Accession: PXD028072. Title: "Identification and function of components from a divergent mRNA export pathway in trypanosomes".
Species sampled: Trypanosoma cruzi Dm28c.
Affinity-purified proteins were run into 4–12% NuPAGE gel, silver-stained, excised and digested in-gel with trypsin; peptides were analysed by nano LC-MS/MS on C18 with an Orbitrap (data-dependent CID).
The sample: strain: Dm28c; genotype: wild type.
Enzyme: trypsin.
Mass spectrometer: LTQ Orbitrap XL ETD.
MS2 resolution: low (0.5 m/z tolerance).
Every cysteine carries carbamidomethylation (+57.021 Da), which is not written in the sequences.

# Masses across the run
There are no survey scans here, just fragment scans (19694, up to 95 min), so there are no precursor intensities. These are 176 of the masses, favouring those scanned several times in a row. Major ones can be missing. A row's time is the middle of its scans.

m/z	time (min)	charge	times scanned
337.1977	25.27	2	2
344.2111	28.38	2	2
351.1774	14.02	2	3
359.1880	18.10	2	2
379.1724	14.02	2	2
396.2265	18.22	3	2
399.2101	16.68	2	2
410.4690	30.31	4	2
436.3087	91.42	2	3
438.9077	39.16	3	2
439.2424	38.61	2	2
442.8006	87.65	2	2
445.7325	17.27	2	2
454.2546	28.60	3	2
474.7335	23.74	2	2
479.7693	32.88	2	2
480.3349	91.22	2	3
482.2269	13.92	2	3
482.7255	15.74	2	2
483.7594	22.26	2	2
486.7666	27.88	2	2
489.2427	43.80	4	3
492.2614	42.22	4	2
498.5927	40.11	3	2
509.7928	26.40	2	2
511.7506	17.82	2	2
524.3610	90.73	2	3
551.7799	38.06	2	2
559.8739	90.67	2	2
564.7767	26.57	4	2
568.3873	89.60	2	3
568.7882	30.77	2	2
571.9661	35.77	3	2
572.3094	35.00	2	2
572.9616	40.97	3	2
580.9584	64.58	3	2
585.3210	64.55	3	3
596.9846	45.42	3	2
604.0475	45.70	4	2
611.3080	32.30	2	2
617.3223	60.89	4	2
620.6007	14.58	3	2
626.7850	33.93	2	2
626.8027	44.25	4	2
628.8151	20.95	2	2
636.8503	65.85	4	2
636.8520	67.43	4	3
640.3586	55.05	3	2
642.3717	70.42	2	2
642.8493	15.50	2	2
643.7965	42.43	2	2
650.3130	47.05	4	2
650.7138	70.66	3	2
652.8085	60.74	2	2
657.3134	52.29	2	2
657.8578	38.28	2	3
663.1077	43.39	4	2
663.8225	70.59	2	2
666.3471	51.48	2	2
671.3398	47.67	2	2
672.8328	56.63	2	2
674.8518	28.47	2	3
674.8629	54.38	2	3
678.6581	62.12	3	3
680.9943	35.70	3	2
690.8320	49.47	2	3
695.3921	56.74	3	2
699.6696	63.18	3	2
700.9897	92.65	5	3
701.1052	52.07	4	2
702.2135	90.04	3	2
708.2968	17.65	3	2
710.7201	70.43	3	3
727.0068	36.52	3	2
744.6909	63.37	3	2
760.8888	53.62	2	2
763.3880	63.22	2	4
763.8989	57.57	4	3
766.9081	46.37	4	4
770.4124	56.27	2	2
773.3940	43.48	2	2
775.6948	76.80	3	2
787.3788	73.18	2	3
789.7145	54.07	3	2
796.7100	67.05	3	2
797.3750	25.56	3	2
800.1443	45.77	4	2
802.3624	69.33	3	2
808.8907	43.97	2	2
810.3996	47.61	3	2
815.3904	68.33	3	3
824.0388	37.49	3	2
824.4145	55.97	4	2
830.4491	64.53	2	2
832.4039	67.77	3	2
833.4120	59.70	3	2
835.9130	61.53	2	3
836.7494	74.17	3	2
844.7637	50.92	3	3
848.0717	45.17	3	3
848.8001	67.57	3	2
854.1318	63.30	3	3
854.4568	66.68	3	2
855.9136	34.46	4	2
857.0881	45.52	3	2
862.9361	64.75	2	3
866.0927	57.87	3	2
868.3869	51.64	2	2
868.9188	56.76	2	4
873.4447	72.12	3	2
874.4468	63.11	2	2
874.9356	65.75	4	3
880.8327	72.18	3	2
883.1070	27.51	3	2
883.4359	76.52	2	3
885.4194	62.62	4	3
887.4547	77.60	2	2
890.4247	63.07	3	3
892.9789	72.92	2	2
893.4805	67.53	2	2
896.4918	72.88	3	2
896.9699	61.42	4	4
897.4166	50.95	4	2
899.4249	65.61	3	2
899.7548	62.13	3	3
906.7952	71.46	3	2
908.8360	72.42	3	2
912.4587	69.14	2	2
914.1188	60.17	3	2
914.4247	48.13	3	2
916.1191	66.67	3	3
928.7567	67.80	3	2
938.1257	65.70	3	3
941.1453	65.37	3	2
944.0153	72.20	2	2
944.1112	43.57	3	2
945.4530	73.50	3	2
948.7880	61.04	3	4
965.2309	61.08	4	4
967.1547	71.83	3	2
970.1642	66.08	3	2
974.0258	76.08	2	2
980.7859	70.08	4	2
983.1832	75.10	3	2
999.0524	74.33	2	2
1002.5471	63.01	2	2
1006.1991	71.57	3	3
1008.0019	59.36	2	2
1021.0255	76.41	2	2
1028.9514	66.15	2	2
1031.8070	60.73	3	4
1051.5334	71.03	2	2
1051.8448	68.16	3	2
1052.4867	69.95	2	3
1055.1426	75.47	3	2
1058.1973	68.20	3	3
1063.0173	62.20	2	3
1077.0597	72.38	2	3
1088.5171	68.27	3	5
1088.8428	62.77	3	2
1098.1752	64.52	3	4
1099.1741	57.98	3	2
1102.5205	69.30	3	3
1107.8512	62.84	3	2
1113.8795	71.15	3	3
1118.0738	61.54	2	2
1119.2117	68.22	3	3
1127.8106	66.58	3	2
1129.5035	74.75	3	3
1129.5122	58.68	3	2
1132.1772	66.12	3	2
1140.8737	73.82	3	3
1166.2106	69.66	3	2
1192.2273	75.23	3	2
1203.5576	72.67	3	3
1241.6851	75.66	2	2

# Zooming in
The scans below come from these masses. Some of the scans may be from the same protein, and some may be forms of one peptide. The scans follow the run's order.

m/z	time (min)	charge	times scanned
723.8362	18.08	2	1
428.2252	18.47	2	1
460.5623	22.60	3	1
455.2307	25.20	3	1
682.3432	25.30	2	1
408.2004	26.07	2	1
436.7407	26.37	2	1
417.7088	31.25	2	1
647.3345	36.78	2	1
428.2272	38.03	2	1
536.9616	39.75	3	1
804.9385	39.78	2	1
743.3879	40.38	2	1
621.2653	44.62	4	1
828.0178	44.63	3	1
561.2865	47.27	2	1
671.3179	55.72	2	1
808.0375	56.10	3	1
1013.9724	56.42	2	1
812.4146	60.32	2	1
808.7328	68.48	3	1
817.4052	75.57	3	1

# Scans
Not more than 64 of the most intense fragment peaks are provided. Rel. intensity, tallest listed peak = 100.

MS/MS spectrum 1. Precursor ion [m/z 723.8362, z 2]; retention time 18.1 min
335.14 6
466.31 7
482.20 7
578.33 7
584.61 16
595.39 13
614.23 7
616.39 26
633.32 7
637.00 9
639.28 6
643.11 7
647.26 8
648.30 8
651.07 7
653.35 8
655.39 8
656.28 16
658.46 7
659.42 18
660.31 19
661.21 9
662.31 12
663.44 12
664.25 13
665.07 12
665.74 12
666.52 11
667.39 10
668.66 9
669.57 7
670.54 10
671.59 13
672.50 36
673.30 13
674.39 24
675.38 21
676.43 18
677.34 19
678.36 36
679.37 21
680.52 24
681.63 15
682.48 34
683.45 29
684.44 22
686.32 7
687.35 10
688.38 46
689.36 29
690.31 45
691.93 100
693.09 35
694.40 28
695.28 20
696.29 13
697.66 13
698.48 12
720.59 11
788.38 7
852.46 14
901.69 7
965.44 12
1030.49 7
Candidate sequences:
1) SQHELGQHAM(+15.99)HR - high
Protein: Putative mitochondrial processing peptidase, beta subunit (C4B63_3g1101, A0A2V2W2S1)
Identified fragments:
y7+	852.46
y8+	965.44
y10++	616.39
y11++	680.52
b4+	482.20
b5+	595.39
b3-H2O+	335.14
b5-NH3+	578.33

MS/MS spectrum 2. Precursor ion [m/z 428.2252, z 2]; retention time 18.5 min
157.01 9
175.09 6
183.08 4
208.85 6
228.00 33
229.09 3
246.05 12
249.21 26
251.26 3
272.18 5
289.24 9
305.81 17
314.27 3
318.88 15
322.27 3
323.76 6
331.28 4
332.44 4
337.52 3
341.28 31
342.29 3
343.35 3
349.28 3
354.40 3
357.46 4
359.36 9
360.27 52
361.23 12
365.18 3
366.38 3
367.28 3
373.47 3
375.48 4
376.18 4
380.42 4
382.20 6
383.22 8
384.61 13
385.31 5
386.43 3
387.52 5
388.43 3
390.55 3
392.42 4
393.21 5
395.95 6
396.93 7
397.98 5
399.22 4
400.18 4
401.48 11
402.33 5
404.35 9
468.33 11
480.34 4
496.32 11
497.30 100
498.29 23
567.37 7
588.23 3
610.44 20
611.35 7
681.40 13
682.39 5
Candidate sequences:
1) SSALHANR - very high
Protein: Putative mitochondrial processing peptidase, beta subunit (C4B63_3g1101, A0A2V2W2S1)
Identified fragments:
y2+	289.24
y3+	360.27
y4+	497.30
y5+	610.44
y5++	305.81
b3+	246.05
b4+	359.36
b5+	496.32
b6+	567.37
y2-NH3+	272.18
y4-NH3+	480.34
a5+	468.33
y6+ or b7+	681.40
y3+ isotope	361.23
y4+ isotope	498.29
y5+ isotope	611.35

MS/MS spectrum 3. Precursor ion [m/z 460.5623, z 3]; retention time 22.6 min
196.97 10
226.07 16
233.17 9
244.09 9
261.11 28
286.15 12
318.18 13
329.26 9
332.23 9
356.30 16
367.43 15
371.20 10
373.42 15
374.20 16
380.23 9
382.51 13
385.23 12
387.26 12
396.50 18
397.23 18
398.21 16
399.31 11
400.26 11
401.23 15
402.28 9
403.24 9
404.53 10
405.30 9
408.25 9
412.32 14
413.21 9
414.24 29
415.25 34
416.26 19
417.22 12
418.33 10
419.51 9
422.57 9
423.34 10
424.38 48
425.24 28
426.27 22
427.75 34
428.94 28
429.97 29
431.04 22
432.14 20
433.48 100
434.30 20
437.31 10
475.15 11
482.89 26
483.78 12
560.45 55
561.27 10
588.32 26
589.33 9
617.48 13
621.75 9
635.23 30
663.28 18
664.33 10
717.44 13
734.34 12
Candidate sequences:
1) M(+15.99)LHQHELEQAK - very high
Protein: Putative mitochondrial processing peptidase, beta subunit (C4B63_3g1101, A0A2V2W2S1)
Identified fragments:
y4+	475.15
y5+	588.32
y6+	717.44
y7++	427.75
y9++	560.45
b2+	261.11
b5+	663.28
b5++	332.23
a2+	233.17
y5+ isotope	589.33
b5+ isotope	664.33

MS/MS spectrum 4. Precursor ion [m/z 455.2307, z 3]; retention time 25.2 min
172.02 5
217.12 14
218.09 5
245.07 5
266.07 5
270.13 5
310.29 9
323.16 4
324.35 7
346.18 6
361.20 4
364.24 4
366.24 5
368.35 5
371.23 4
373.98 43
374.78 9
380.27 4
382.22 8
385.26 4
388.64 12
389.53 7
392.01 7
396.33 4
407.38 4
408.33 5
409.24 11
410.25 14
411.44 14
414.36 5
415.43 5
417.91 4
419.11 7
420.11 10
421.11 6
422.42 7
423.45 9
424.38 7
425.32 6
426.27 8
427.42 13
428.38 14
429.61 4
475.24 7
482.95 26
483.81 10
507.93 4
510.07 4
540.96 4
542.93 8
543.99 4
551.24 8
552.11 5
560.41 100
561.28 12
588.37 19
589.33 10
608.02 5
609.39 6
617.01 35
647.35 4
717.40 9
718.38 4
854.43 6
Compared with scan 3, the neutral mass is about 15.99 Da lighter. Recurring here: scan 3's y4+, y5+, y6+ and y9++. Moved by the same mass, divided by the ion's charge: scan 3's b2+ to 245.07, b5+ to 647.35, b5++ to 324.35.
Candidate sequences:
1) MLHQHELEQAK - very high
Protein: Putative mitochondrial processing peptidase, beta subunit (C4B63_3g1101, A0A2V2W2S1)
Identified fragments:
y3+	346.18
y4+	475.24
y5+	588.37
y6+	717.40
y7+	854.43
y9++	560.41
y9+++	373.98
y10++	617.01
b2+	245.07
b3+	382.22
b5+	647.35
b5++	324.35
b6++	388.64
b10++	609.39
y8-H2O++	482.95
b3-H2O+	364.24
a2+	217.12
y5+ isotope	589.33
y6+ isotope	718.38

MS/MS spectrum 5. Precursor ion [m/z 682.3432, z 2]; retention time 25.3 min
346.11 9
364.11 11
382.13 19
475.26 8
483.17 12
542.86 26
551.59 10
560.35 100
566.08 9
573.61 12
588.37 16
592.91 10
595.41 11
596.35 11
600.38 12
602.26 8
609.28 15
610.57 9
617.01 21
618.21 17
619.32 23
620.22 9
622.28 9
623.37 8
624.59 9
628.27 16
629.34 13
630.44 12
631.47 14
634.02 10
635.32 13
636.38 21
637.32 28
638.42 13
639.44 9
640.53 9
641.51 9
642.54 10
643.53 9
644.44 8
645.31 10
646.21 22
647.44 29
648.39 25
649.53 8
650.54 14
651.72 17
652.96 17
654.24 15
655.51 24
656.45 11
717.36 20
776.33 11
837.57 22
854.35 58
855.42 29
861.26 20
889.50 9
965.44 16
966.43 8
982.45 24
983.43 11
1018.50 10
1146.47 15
The same neutral mass as scan 4, at another charge and at about the same time. Recurring here: scan 4's b3+, y3+, y4+, y5+, y6+, y7+, y9++ and y10++.
Candidate sequences:
1) MLHQHELEQAK - very high
Protein: Putative mitochondrial processing peptidase, beta subunit (C4B63_3g1101, A0A2V2W2S1)
Identified fragments:
y3+	346.11
y4+	475.26
y5+	588.37
y6+	717.36
y7+	854.35
y8+	982.45
y9++	560.35
y10++	617.01
b3+	382.13
b6+	776.33
b7+	889.50
b8+	1018.50
b9+	1146.47
y8-NH3+	965.44
b3-H2O+	364.11
y7+ isotope	855.42
y8-NH3+ isotope	966.43
y8+ isotope	983.43

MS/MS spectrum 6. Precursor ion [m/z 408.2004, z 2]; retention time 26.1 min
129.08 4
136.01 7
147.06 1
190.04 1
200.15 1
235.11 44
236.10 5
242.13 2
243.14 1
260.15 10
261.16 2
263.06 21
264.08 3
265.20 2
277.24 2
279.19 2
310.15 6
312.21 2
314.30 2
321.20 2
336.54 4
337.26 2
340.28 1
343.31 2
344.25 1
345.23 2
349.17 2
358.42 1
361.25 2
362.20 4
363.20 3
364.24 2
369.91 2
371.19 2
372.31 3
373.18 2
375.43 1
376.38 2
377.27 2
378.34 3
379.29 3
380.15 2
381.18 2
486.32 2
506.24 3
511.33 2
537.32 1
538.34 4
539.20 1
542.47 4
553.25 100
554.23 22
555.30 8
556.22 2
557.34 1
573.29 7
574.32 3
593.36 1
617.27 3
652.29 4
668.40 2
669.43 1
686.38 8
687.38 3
Candidate sequences:
1) YVGGEYK - high
Protein: Putative mitochondrial processing peptidase, beta subunit (C4B63_3g1101, A0A2V2W2S1)
Identified fragments:
y2+	310.15
y5+	553.25
y5++	277.24
y6+	652.29
b2+	263.06
b4+	377.27
b5+	506.24
y1-H2O+	129.08
a2+	235.11
y5+ isotope	554.23

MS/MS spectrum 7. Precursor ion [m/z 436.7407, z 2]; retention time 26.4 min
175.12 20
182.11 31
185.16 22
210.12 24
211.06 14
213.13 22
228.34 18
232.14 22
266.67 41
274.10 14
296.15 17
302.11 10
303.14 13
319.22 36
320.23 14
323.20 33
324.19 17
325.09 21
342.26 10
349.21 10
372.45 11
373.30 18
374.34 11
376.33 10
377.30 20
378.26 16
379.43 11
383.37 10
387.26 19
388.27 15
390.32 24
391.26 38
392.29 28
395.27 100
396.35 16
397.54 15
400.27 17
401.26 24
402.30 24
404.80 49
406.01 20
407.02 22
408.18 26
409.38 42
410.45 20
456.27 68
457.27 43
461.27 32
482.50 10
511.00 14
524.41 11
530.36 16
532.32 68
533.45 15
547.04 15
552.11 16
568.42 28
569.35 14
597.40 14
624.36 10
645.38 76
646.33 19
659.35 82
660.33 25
Candidate sequences:
1) QVLHYGR - very high
Protein: Putative mitochondrial processing peptidase, beta subunit (C4B63_3g1101, A0A2V2W2S1)
Identified fragments:
y1+	175.12
y2+	232.14
y3+	395.27
y4+	532.32
y4++	266.67
y5+	645.38
b2+	228.34
b2-H2O+	210.12
b5-NH3+	624.36
b3-H2O+ or y5++	323.20
y3+ isotope	396.35
y4+ isotope	533.45
y5+ isotope	646.33

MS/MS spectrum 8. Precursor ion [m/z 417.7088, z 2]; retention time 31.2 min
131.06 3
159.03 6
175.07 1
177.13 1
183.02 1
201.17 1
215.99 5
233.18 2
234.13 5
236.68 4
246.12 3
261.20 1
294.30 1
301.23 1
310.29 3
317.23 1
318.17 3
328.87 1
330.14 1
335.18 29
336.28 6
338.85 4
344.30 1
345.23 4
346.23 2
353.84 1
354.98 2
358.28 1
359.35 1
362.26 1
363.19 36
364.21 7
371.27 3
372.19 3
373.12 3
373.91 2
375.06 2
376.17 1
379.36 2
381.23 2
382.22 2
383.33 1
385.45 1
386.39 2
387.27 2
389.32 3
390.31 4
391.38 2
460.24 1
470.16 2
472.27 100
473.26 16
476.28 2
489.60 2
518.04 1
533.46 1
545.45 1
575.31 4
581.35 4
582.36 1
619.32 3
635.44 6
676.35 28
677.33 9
Candidate sequences:
1) SAGFPEAR - very high
Protein: Putative mitochondrial processing peptidase, beta subunit (C4B63_3g1101, A0A2V2W2S1)
Identified fragments:
y2+	246.12
y3+	375.06
y4+	472.27
y4++	236.68
y5+	619.32
y5++	310.29
y6+	676.35
b2+	159.03
b3+	215.99
b4+	363.19
b4-H2O+	345.23
a2+	131.06
a4+	335.18
b4+ isotope	364.21
y4+ isotope	473.26
y6+ isotope	677.33

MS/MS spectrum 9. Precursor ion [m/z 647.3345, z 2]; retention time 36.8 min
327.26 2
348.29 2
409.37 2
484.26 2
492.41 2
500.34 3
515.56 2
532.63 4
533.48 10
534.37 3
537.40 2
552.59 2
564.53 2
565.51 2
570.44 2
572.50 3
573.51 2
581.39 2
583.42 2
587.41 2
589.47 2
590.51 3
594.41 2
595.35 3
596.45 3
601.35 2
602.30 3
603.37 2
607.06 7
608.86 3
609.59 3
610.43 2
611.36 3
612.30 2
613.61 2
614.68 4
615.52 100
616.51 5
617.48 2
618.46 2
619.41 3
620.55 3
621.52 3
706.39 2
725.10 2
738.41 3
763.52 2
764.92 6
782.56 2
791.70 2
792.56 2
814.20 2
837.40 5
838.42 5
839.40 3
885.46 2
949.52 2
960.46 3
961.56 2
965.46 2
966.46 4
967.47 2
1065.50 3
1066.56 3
Candidate sequences:
1) RIPLEEM(+15.99)YAR - high
Protein: Putative mitochondrial processing peptidase, beta subunit (C4B63_3g1101, A0A2V2W2S1)
Identified fragments:
y6+	814.20
b6+	738.41

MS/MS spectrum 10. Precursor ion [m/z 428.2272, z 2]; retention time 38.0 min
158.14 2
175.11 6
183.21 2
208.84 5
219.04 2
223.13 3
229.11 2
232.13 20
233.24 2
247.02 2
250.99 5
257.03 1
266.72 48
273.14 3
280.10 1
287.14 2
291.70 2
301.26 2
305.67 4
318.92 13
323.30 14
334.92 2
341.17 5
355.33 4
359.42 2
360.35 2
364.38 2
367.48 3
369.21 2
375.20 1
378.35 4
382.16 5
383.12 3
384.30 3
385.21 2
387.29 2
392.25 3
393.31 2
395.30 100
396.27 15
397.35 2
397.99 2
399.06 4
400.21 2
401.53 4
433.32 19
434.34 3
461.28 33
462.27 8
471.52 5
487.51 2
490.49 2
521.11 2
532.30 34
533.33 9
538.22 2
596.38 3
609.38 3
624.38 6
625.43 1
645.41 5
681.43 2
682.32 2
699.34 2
Against scan 7, the neutral mass is about 17.03 Da lighter. Recurring here: scan 7's y1+, y2+, y3+, y4+, y4++ and y5+.
Candidate sequences:
1) (-17.03)-QVLHYGR - very high
Protein: Putative mitochondrial processing peptidase, beta subunit (C4B63_3g1101, A0A2V2W2S1)
Identified fragments:
y1+	175.11
y2+	232.13
y3+	395.30
y4+	532.30
y4++	266.72
y5+	645.41
y5++	323.30
b4+	461.28
b5+	624.38
y1-NH3+	158.14
a4+	433.32
a5+	596.38
y3+ isotope	396.27
b4+ isotope	462.27
y4+ isotope	533.33
b5+ isotope	625.43

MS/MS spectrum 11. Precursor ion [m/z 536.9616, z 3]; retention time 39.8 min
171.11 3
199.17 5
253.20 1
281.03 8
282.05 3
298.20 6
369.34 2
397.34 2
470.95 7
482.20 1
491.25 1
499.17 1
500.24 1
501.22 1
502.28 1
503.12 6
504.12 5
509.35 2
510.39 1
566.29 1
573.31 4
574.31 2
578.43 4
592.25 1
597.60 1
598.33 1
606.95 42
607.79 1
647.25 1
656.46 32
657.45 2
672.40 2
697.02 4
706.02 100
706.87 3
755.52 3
Candidate sequences:
1) VVVVGSGAVDHTALER - very high
Protein: Putative mitochondrial processing peptidase, beta subunit (C4B63_3g1101, A0A2V2W2S1)
Identified fragments:
y11++	578.43
y12++	606.95
y13++	656.46
y14++	706.02
y15++	755.52
b2+	199.17
b3+	298.20
b4+	397.34
y14-H2O++	697.02
a2+	171.11

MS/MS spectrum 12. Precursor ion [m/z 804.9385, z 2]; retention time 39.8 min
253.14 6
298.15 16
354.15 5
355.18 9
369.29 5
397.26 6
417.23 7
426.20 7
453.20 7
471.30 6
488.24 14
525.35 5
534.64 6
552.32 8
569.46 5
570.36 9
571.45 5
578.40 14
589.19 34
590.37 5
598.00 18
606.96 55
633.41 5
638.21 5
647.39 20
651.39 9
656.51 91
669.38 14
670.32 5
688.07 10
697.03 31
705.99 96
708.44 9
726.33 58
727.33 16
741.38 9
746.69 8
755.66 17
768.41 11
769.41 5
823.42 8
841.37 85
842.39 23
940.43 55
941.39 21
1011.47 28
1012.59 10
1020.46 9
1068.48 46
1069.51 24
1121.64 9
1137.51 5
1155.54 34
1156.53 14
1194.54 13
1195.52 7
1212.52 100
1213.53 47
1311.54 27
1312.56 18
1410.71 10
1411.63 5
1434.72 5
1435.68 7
The same neutral mass as scan 11, at another charge and at about the same time. Recurring here: that scan's b3+, b4+, y11++, y12++, y13++, y14++ and y15++.
Candidate sequences:
1) VVVVGSGAVDHTALER - very high
Protein: Putative mitochondrial processing peptidase, beta subunit (C4B63_3g1101, A0A2V2W2S1)
Identified fragments:
y3+	417.23
y4+	488.24
y5+	589.19
y6+	726.33
y7+	841.37
y8+	940.43
y9+	1011.47
y10+	1068.48
y10++	534.64
y11+	1155.54
y11++	578.40
y12+	1212.52
y12++	606.96
y13+	1311.54
y13++	656.51
y14+	1410.71
y14++	705.99
y15++	755.66
b3+	298.15
b4+	397.26
b8+	669.38
b9+	768.41
b11+	1020.46
b12+	1121.64
b15+	1434.72
y7-H2O+	823.42
y11-H2O+	1137.51
y12-H2O+	1194.54
y13-H2O++	647.39
y14-H2O++	697.03
b8-H2O+	651.39
a4+	369.29
a5+	426.20
a7+	570.36
y5+ isotope	590.37
b8+ isotope	670.32
y6+ isotope	727.33
b9+ isotope	769.41
y7+ isotope	842.39
y8+ isotope	941.39
y9+ isotope	1012.59
y10+ isotope	1069.51
y11+ isotope	1156.53
y12+ isotope	1213.53
y13+ isotope	1312.56
y14+ isotope	1411.63

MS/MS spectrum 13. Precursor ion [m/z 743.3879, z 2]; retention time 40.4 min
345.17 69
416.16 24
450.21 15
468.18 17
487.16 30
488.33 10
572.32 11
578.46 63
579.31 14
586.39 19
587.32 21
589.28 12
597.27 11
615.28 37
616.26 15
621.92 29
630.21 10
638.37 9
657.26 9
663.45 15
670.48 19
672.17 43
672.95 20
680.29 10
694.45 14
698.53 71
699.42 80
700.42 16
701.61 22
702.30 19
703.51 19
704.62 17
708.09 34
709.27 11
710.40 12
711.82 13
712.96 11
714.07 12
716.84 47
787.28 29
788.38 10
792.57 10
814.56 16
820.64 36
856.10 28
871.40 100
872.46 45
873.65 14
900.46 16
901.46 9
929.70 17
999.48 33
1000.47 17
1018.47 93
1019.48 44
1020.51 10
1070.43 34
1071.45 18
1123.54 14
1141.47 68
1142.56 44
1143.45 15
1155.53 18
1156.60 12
Candidate sequences:
1) AATSHFGDLVAAPTK - very high
Protein: Putative mitochondrial processing peptidase, beta subunit (C4B63_3g1101, A0A2V2W2S1)
Identified fragments:
y3+	345.17
y4+	416.16
y5+	487.16
y6+	586.39
y7+	699.42
y9+	871.40
y10+	1018.47
y11+	1155.53
y11++	578.46
y12++	621.92
y14++	708.09
b5+	468.18
b6+	615.28
b7+	672.17
b8+	787.28
b9+	900.46
b10+	999.48
b11+	1070.43
b12+	1141.47
b5-H2O+	450.21
b6-H2O+	597.27
b12-H2O+	1123.54
y5+ isotope	488.33
b6+ isotope	616.26
y7+ isotope	700.42
b8+ isotope	788.38
y9+ isotope	872.46
b9+ isotope	901.46
y10+ isotope	1019.48
b11+ isotope	1071.45
b12+ isotope	1142.56
y11+ isotope	1156.60

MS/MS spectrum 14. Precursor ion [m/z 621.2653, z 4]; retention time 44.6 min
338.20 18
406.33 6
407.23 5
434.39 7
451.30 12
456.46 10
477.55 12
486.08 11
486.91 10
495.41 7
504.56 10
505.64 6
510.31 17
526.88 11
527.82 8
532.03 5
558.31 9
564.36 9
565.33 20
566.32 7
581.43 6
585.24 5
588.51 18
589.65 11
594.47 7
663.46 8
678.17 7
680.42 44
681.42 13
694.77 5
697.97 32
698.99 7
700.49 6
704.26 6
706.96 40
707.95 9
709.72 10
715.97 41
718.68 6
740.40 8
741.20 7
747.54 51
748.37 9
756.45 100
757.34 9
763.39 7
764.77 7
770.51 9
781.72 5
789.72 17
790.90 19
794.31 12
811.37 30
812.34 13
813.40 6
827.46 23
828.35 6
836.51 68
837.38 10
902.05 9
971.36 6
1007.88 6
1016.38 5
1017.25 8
Candidate sequences:
1) EQHEFEERPDDVCMDNLYR - high
Protein: Putative mitochondrial processing peptidase, beta subunit (C4B63_3g1101, A0A2V2W2S1)
Identified fragments:
y2+	338.20
y3+	451.30
y4+	565.33
y5+	680.42
y6+	811.37
y6++	406.33
y7+	971.36
b11++	706.96
b12++	756.45
b13++	836.51
b14++	902.05
b16++	1016.38
b17+++	715.97
b11-H2O++	697.97
b12-H2O++	747.54
b13-H2O++	827.46
y4+ isotope	566.32
y5+ isotope	681.42
y6+ isotope	812.34

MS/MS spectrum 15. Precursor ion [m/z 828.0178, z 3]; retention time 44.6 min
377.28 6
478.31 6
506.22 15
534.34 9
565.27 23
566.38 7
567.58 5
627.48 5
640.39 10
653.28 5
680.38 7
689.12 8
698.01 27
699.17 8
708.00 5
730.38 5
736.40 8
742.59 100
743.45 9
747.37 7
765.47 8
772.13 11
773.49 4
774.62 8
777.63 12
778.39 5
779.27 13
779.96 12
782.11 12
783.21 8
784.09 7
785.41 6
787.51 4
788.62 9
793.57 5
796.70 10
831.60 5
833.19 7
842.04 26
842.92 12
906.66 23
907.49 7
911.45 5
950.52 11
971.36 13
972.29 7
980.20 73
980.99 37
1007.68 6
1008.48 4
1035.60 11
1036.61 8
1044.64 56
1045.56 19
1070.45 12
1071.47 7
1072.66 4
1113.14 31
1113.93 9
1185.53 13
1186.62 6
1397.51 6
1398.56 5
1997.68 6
The same neutral mass as scan 14, in a different charge state and at about the same time. Shared peaks include scan 14's y4+, y5+ and y7+.
Candidate sequences:
1) EQHEFEERPDDVCMDNLYR - very high
Protein: Putative mitochondrial processing peptidase, beta subunit (C4B63_3g1101, A0A2V2W2S1)
Identified fragments:
y4+	565.27
y5+	680.38
y7+	971.36
y8+	1070.45
y9+	1185.53
y11+	1397.51
y12++	777.63
y13++	842.04
y14++	906.66
y15++	980.20
y16++	1044.64
y17++	1113.14
y17+++	742.59
y16-H2O++	1035.60
y17-H2O+++	736.40
b3-H2O+	377.28
b4-H2O+	506.22
b5-H2O+	653.28
b7-H2O+	911.45
b8-H2O++	534.34
b11-H2O++	698.01
b12-H2O++	747.37
b15-H2O++	950.52
b10-H2O++ or b15+++	640.39
y4+ isotope	566.38
y7+ isotope	972.29
y8+ isotope	1071.47
y9+ isotope	1186.62
y11+ isotope	1398.56

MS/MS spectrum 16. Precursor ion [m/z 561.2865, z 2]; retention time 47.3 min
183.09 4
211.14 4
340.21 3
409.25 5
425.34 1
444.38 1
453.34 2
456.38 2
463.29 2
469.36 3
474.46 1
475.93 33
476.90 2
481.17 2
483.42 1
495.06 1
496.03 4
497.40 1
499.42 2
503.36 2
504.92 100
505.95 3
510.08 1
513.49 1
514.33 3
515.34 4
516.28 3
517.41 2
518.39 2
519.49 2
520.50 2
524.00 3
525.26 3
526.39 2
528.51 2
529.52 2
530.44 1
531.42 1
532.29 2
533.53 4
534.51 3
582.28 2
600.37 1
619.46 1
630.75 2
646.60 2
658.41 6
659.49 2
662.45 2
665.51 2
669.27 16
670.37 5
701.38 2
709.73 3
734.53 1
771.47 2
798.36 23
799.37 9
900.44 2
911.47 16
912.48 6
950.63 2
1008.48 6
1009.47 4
Candidate sequences:
1) IPLEEMYAR - very high
Protein: Putative mitochondrial processing peptidase, beta subunit (C4B63_3g1101, A0A2V2W2S1)
Identified fragments:
y3+	409.25
y5+	669.27
y6+	798.36
y7+	911.47
y8+	1008.48
y8++	504.92
b2+	211.14
b4+	453.34
b5+	582.28
a2+	183.09
y5+ isotope	670.37
y6+ isotope	799.37
y7+ isotope	912.48
y8+ isotope	1009.47

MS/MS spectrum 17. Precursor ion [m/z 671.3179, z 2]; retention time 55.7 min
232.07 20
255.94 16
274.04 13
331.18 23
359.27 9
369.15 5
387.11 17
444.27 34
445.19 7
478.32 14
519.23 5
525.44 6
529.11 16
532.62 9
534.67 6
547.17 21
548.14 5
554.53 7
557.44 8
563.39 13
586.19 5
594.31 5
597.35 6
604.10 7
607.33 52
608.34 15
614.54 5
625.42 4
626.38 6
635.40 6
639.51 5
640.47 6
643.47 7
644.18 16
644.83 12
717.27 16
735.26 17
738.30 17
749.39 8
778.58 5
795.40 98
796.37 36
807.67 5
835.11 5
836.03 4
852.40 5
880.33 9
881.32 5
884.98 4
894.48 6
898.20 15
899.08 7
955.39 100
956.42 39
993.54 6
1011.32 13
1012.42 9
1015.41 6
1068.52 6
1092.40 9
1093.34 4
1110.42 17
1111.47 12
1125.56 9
Candidate sequences:
1) DTGLCGMYIVGR - very high
Protein: Putative mitochondrial processing peptidase, beta subunit (C4B63_3g1101, A0A2V2W2S1)
Identified fragments:
y2+	232.07
y3+	331.18
y4+	444.27
y5+	607.33
y6+	738.30
y7+	795.40
y8+	955.39
y8++	478.32
y9+	1068.52
y9++	534.67
y10+	1125.56
y10++	563.39
b3+	274.04
b4+	387.11
b5+	547.17
b6+	604.10
b7+	735.26
b8+	898.20
b9+	1011.32
b10+	1110.42
b3-H2O+	255.94
b4-H2O+	369.15
b5-H2O+	529.11
b6-H2O+	586.19
b7-H2O+	717.27
b8-H2O+	880.33
b10-H2O+	1092.40
a5+	519.23
y4+ isotope	445.19
b5+ isotope	548.14
y5+ isotope	608.34
y7+ isotope	796.37
b8-H2O+ isotope	881.32
b8+ isotope	899.08
y8+ isotope	956.42
b9+ isotope	1012.42
b10-H2O+ isotope	1093.34
b10+ isotope	1111.47

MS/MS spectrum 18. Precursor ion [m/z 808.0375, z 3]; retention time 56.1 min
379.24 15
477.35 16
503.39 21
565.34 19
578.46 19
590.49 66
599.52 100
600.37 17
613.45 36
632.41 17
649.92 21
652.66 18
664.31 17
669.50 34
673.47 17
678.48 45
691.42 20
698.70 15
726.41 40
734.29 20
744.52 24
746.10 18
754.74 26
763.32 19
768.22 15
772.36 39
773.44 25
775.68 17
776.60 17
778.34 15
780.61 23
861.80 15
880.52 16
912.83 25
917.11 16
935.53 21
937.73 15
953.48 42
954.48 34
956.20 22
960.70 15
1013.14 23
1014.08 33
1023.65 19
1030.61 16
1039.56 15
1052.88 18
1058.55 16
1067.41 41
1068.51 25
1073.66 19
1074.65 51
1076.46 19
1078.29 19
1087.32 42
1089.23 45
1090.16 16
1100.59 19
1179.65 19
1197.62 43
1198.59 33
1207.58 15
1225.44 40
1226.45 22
Candidate sequences:
1) CAFDSTSQGLGTPFYGTETGVAR - high
Protein: Putative mitochondrial processing peptidase, beta subunit (C4B63_3g1101, A0A2V2W2S1)
Identified fragments:
y5+	503.39
y6+	632.41
y9+	953.48
y9++	477.35
y10+	1100.59
y11+	1197.62
y11++	599.52
y12++	649.92
y13++	678.48
y15++	763.32
b3+	379.24
b10+	1067.41
b12+	1225.44
b12++	613.45
b18++	960.70
b20++	1039.56
b21++	1089.23
b20-H2O++	1030.61
b10+ isotope	1068.51
y11+ isotope	1198.59
b12+ isotope	1226.45

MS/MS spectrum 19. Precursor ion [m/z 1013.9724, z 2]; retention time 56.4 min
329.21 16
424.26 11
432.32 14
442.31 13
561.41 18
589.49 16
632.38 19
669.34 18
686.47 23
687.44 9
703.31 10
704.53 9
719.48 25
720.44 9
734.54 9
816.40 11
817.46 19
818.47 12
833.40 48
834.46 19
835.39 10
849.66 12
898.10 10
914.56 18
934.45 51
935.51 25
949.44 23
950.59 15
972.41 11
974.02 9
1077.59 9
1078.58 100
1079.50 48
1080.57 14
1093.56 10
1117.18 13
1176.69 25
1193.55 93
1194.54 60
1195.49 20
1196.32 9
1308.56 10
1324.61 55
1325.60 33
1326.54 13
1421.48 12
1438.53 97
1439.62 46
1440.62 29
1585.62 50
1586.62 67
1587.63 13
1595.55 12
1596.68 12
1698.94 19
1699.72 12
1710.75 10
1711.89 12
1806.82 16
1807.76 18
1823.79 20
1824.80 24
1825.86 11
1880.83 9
Candidate sequences:
1) SQLLFNMDGSTNSAEDIGK - very high
Protein: Putative mitochondrial processing peptidase, beta subunit (C4B63_3g1101, A0A2V2W2S1)
Identified fragments:
y4+	432.32
y6+	632.38
y7+	719.48
y8+	833.40
y9+	934.45
y11+	1078.58
y12+	1193.55
y13+	1324.61
y14+	1438.53
y15+	1585.62
b3+	329.21
b4+	442.31
b5+	589.49
b6+	703.31
b7+	834.46
b8+	949.44
b10+	1093.56
b12+	1308.56
b16+	1710.75
b17+	1823.79
b18+	1880.83
b4-H2O+	424.26
b6-NH3+	686.47
b7-NH3+	817.46
b17-NH3+	1806.82
y5+ or a5+	561.41
b7-H2O+ or y8-NH3+	816.40
b6-NH3+ isotope	687.44
y7+ isotope	720.44
b7-NH3+ isotope	818.47
b7+ isotope	835.39
y9+ isotope	935.51
b8+ isotope	950.59
y11+ isotope	1079.50
y13+ isotope	1325.60
y14+ isotope	1439.62
b16+ isotope	1711.89
b17-NH3+ isotope	1807.76
b17+ isotope	1824.80

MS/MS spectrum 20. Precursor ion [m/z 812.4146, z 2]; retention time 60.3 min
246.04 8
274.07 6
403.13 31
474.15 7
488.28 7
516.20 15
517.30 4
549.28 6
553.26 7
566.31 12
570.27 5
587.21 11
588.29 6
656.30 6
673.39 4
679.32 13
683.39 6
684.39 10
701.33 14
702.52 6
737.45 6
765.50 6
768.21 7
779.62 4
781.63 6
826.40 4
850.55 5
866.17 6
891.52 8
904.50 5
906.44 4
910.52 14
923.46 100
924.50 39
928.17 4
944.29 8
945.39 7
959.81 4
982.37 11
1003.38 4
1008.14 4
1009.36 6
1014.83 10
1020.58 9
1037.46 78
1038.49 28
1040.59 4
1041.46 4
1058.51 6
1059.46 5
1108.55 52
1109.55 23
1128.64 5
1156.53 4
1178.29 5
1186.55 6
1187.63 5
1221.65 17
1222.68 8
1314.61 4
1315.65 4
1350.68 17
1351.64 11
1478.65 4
Candidate sequences:
1) CIEIANPFLQQYK - very high
Protein: Putative mitochondrial processing peptidase, beta subunit (C4B63_3g1101, A0A2V2W2S1)
Identified fragments:
y4+	566.31
y5+	679.32
y6+	826.40
y7+	923.46
y8+	1037.46
y9+	1108.55
y10+	1221.65
y11+	1350.68
b2+	274.07
b3+	403.13
b4+	516.20
b5+	587.21
b6+	701.33
b8+	945.39
b9+	1058.51
b10+	1186.55
b11+	1314.61
y4-NH3+	549.28
y7-NH3+	906.44
y8-NH3+	1020.58
b5-NH3+	570.27
b6-H2O+	683.39
b6-NH3+	684.39
b9-H2O+	1040.59
a2+	246.04
a4+	488.28
a6+	673.39
b4+ isotope	517.30
b6+ isotope	702.52
y7+ isotope	924.50
y8+ isotope	1038.49
b9+ isotope	1059.46
y9+ isotope	1109.55
b10+ isotope	1187.63
y10+ isotope	1222.68
y11+ isotope	1351.64

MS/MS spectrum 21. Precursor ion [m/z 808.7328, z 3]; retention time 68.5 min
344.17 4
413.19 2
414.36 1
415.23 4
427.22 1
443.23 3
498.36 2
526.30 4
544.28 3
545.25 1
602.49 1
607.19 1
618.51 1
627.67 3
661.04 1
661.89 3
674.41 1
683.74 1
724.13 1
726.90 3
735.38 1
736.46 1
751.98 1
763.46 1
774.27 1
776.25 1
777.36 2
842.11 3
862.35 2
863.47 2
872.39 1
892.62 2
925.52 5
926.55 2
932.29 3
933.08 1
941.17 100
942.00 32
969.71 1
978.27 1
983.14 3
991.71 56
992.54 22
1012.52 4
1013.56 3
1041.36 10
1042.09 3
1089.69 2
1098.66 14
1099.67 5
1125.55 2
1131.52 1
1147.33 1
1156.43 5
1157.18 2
Candidate sequences:
1) IDDVTPTNVQEVLQHYFYSR - very high
Protein: Putative mitochondrial processing peptidase, beta subunit (C4B63_3g1101, A0A2V2W2S1)
Identified fragments:
y13++	842.11
y15++	941.17
y16++	991.71
y17++	1041.36
y18++	1098.66
y19++	1156.43
b3+	344.17
b4+	443.23
b5+	544.28
b19++	1125.55
b5-H2O+	526.30
a4+	415.23
b5+ isotope	545.25

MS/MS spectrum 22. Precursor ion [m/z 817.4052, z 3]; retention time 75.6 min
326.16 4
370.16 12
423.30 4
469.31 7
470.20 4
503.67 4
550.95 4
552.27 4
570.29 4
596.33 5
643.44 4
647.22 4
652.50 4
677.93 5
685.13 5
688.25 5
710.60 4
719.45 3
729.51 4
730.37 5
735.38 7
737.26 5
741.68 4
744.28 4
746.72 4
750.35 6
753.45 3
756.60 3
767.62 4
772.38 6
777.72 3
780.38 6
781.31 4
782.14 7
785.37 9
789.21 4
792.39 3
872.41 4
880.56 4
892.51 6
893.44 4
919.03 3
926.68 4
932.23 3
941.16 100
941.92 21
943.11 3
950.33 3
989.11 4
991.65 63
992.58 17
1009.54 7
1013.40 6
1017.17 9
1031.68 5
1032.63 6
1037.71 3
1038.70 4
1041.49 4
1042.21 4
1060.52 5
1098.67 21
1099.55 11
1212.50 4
Against scan 21, the neutral mass is about 26.02 Da heavier. Shared peaks include scan 21's y15++, y16++ and y18++. Moved by the same mass: that scan's b3+ to 370.16, b4+ to 469.31, b5+ to 570.29.
Candidate sequences:
1) (+26.02)-IDDVTPTNVQEVLQHYFYSR - high
Protein: Putative mitochondrial processing peptidase, beta subunit (C4B63_3g1101, A0A2V2W2S1)
Identified fragments:
y6+	872.41
y9+	1212.50
y12++	785.37
y14++	892.51
y15++	941.16
y16++	991.65
y18++	1098.67
b3+	370.16
b4+	469.31
b5+	570.29
b5-H2O+	552.27
b7-H2O+	750.35

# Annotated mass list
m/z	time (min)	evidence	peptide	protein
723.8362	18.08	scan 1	SQHELGQHAM(+15.99)HR	Putative mitochondrial processing peptidase, beta subunit (A0A2V2W2S1)
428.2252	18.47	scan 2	SSALHANR	Putative mitochondrial processing peptidase, beta subunit (A0A2V2W2S1)
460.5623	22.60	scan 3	M(+15.99)LHQHELEQAK	Putative mitochondrial processing peptidase, beta subunit (A0A2V2W2S1)
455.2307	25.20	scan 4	MLHQHELEQAK	Putative mitochondrial processing peptidase, beta subunit (A0A2V2W2S1)
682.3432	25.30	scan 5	MLHQHELEQAK	Putative mitochondrial processing peptidase, beta subunit (A0A2V2W2S1)
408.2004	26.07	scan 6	YVGGEYK	Putative mitochondrial processing peptidase, beta subunit (A0A2V2W2S1)
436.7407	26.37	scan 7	QVLHYGR	Putative mitochondrial processing peptidase, beta subunit (A0A2V2W2S1)
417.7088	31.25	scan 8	SAGFPEAR	Putative mitochondrial processing peptidase, beta subunit (A0A2V2W2S1)
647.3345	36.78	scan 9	RIPLEEM(+15.99)YAR	Putative mitochondrial processing peptidase, beta subunit (A0A2V2W2S1)
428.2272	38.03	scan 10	(-17.03)-QVLHYGR	Putative mitochondrial processing peptidase, beta subunit (A0A2V2W2S1)
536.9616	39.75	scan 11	VVVVGSGAVDHTALER	Putative mitochondrial processing peptidase, beta subunit (A0A2V2W2S1)
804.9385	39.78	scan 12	VVVVGSGAVDHTALER	Putative mitochondrial processing peptidase, beta subunit (A0A2V2W2S1)
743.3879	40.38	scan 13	AATSHFGDLVAAPTK	Putative mitochondrial processing peptidase, beta subunit (A0A2V2W2S1)
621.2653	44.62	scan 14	EQHEFEERPDDVCMDNLYR	Putative mitochondrial processing peptidase, beta subunit (A0A2V2W2S1)
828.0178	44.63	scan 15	EQHEFEERPDDVCMDNLYR	Putative mitochondrial processing peptidase, beta subunit (A0A2V2W2S1)
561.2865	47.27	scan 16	IPLEEMYAR	Putative mitochondrial processing peptidase, beta subunit (A0A2V2W2S1)
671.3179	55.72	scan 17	DTGLCGMYIVGR	Putative mitochondrial processing peptidase, beta subunit (A0A2V2W2S1)
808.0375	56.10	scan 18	CAFDSTSQGLGTPFYGTETGVAR	Putative mitochondrial processing peptidase, beta subunit (A0A2V2W2S1)
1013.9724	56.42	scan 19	SQLLFNMDGSTNSAEDIGK	Putative mitochondrial processing peptidase, beta subunit (A0A2V2W2S1)
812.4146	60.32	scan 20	CIEIANPFLQQYK	Putative mitochondrial processing peptidase, beta subunit (A0A2V2W2S1)
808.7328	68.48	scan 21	IDDVTPTNVQEVLQHYFYSR	Putative mitochondrial processing peptidase, beta subunit (A0A2V2W2S1)
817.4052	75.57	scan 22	(+26.02)-IDDVTPTNVQEVLQHYFYSR	Putative mitochondrial processing peptidase, beta subunit (A0A2V2W2S1)

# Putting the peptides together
- Scans 1, 2, 3, 4, 5, 6, 7, 8, 9, 10, 11, 12, 13, 14, 15, 16, 17, 18, 19, 20, 21 and 22: 16 peptides of Putative mitochondrial processing peptidase, beta subunit (C4B63_3g1101, A0A2V2W2S1). These scans cover residues 158-199, 210-263, 304-315, 337-361, 391-401 and 406-461 of its 489 residues.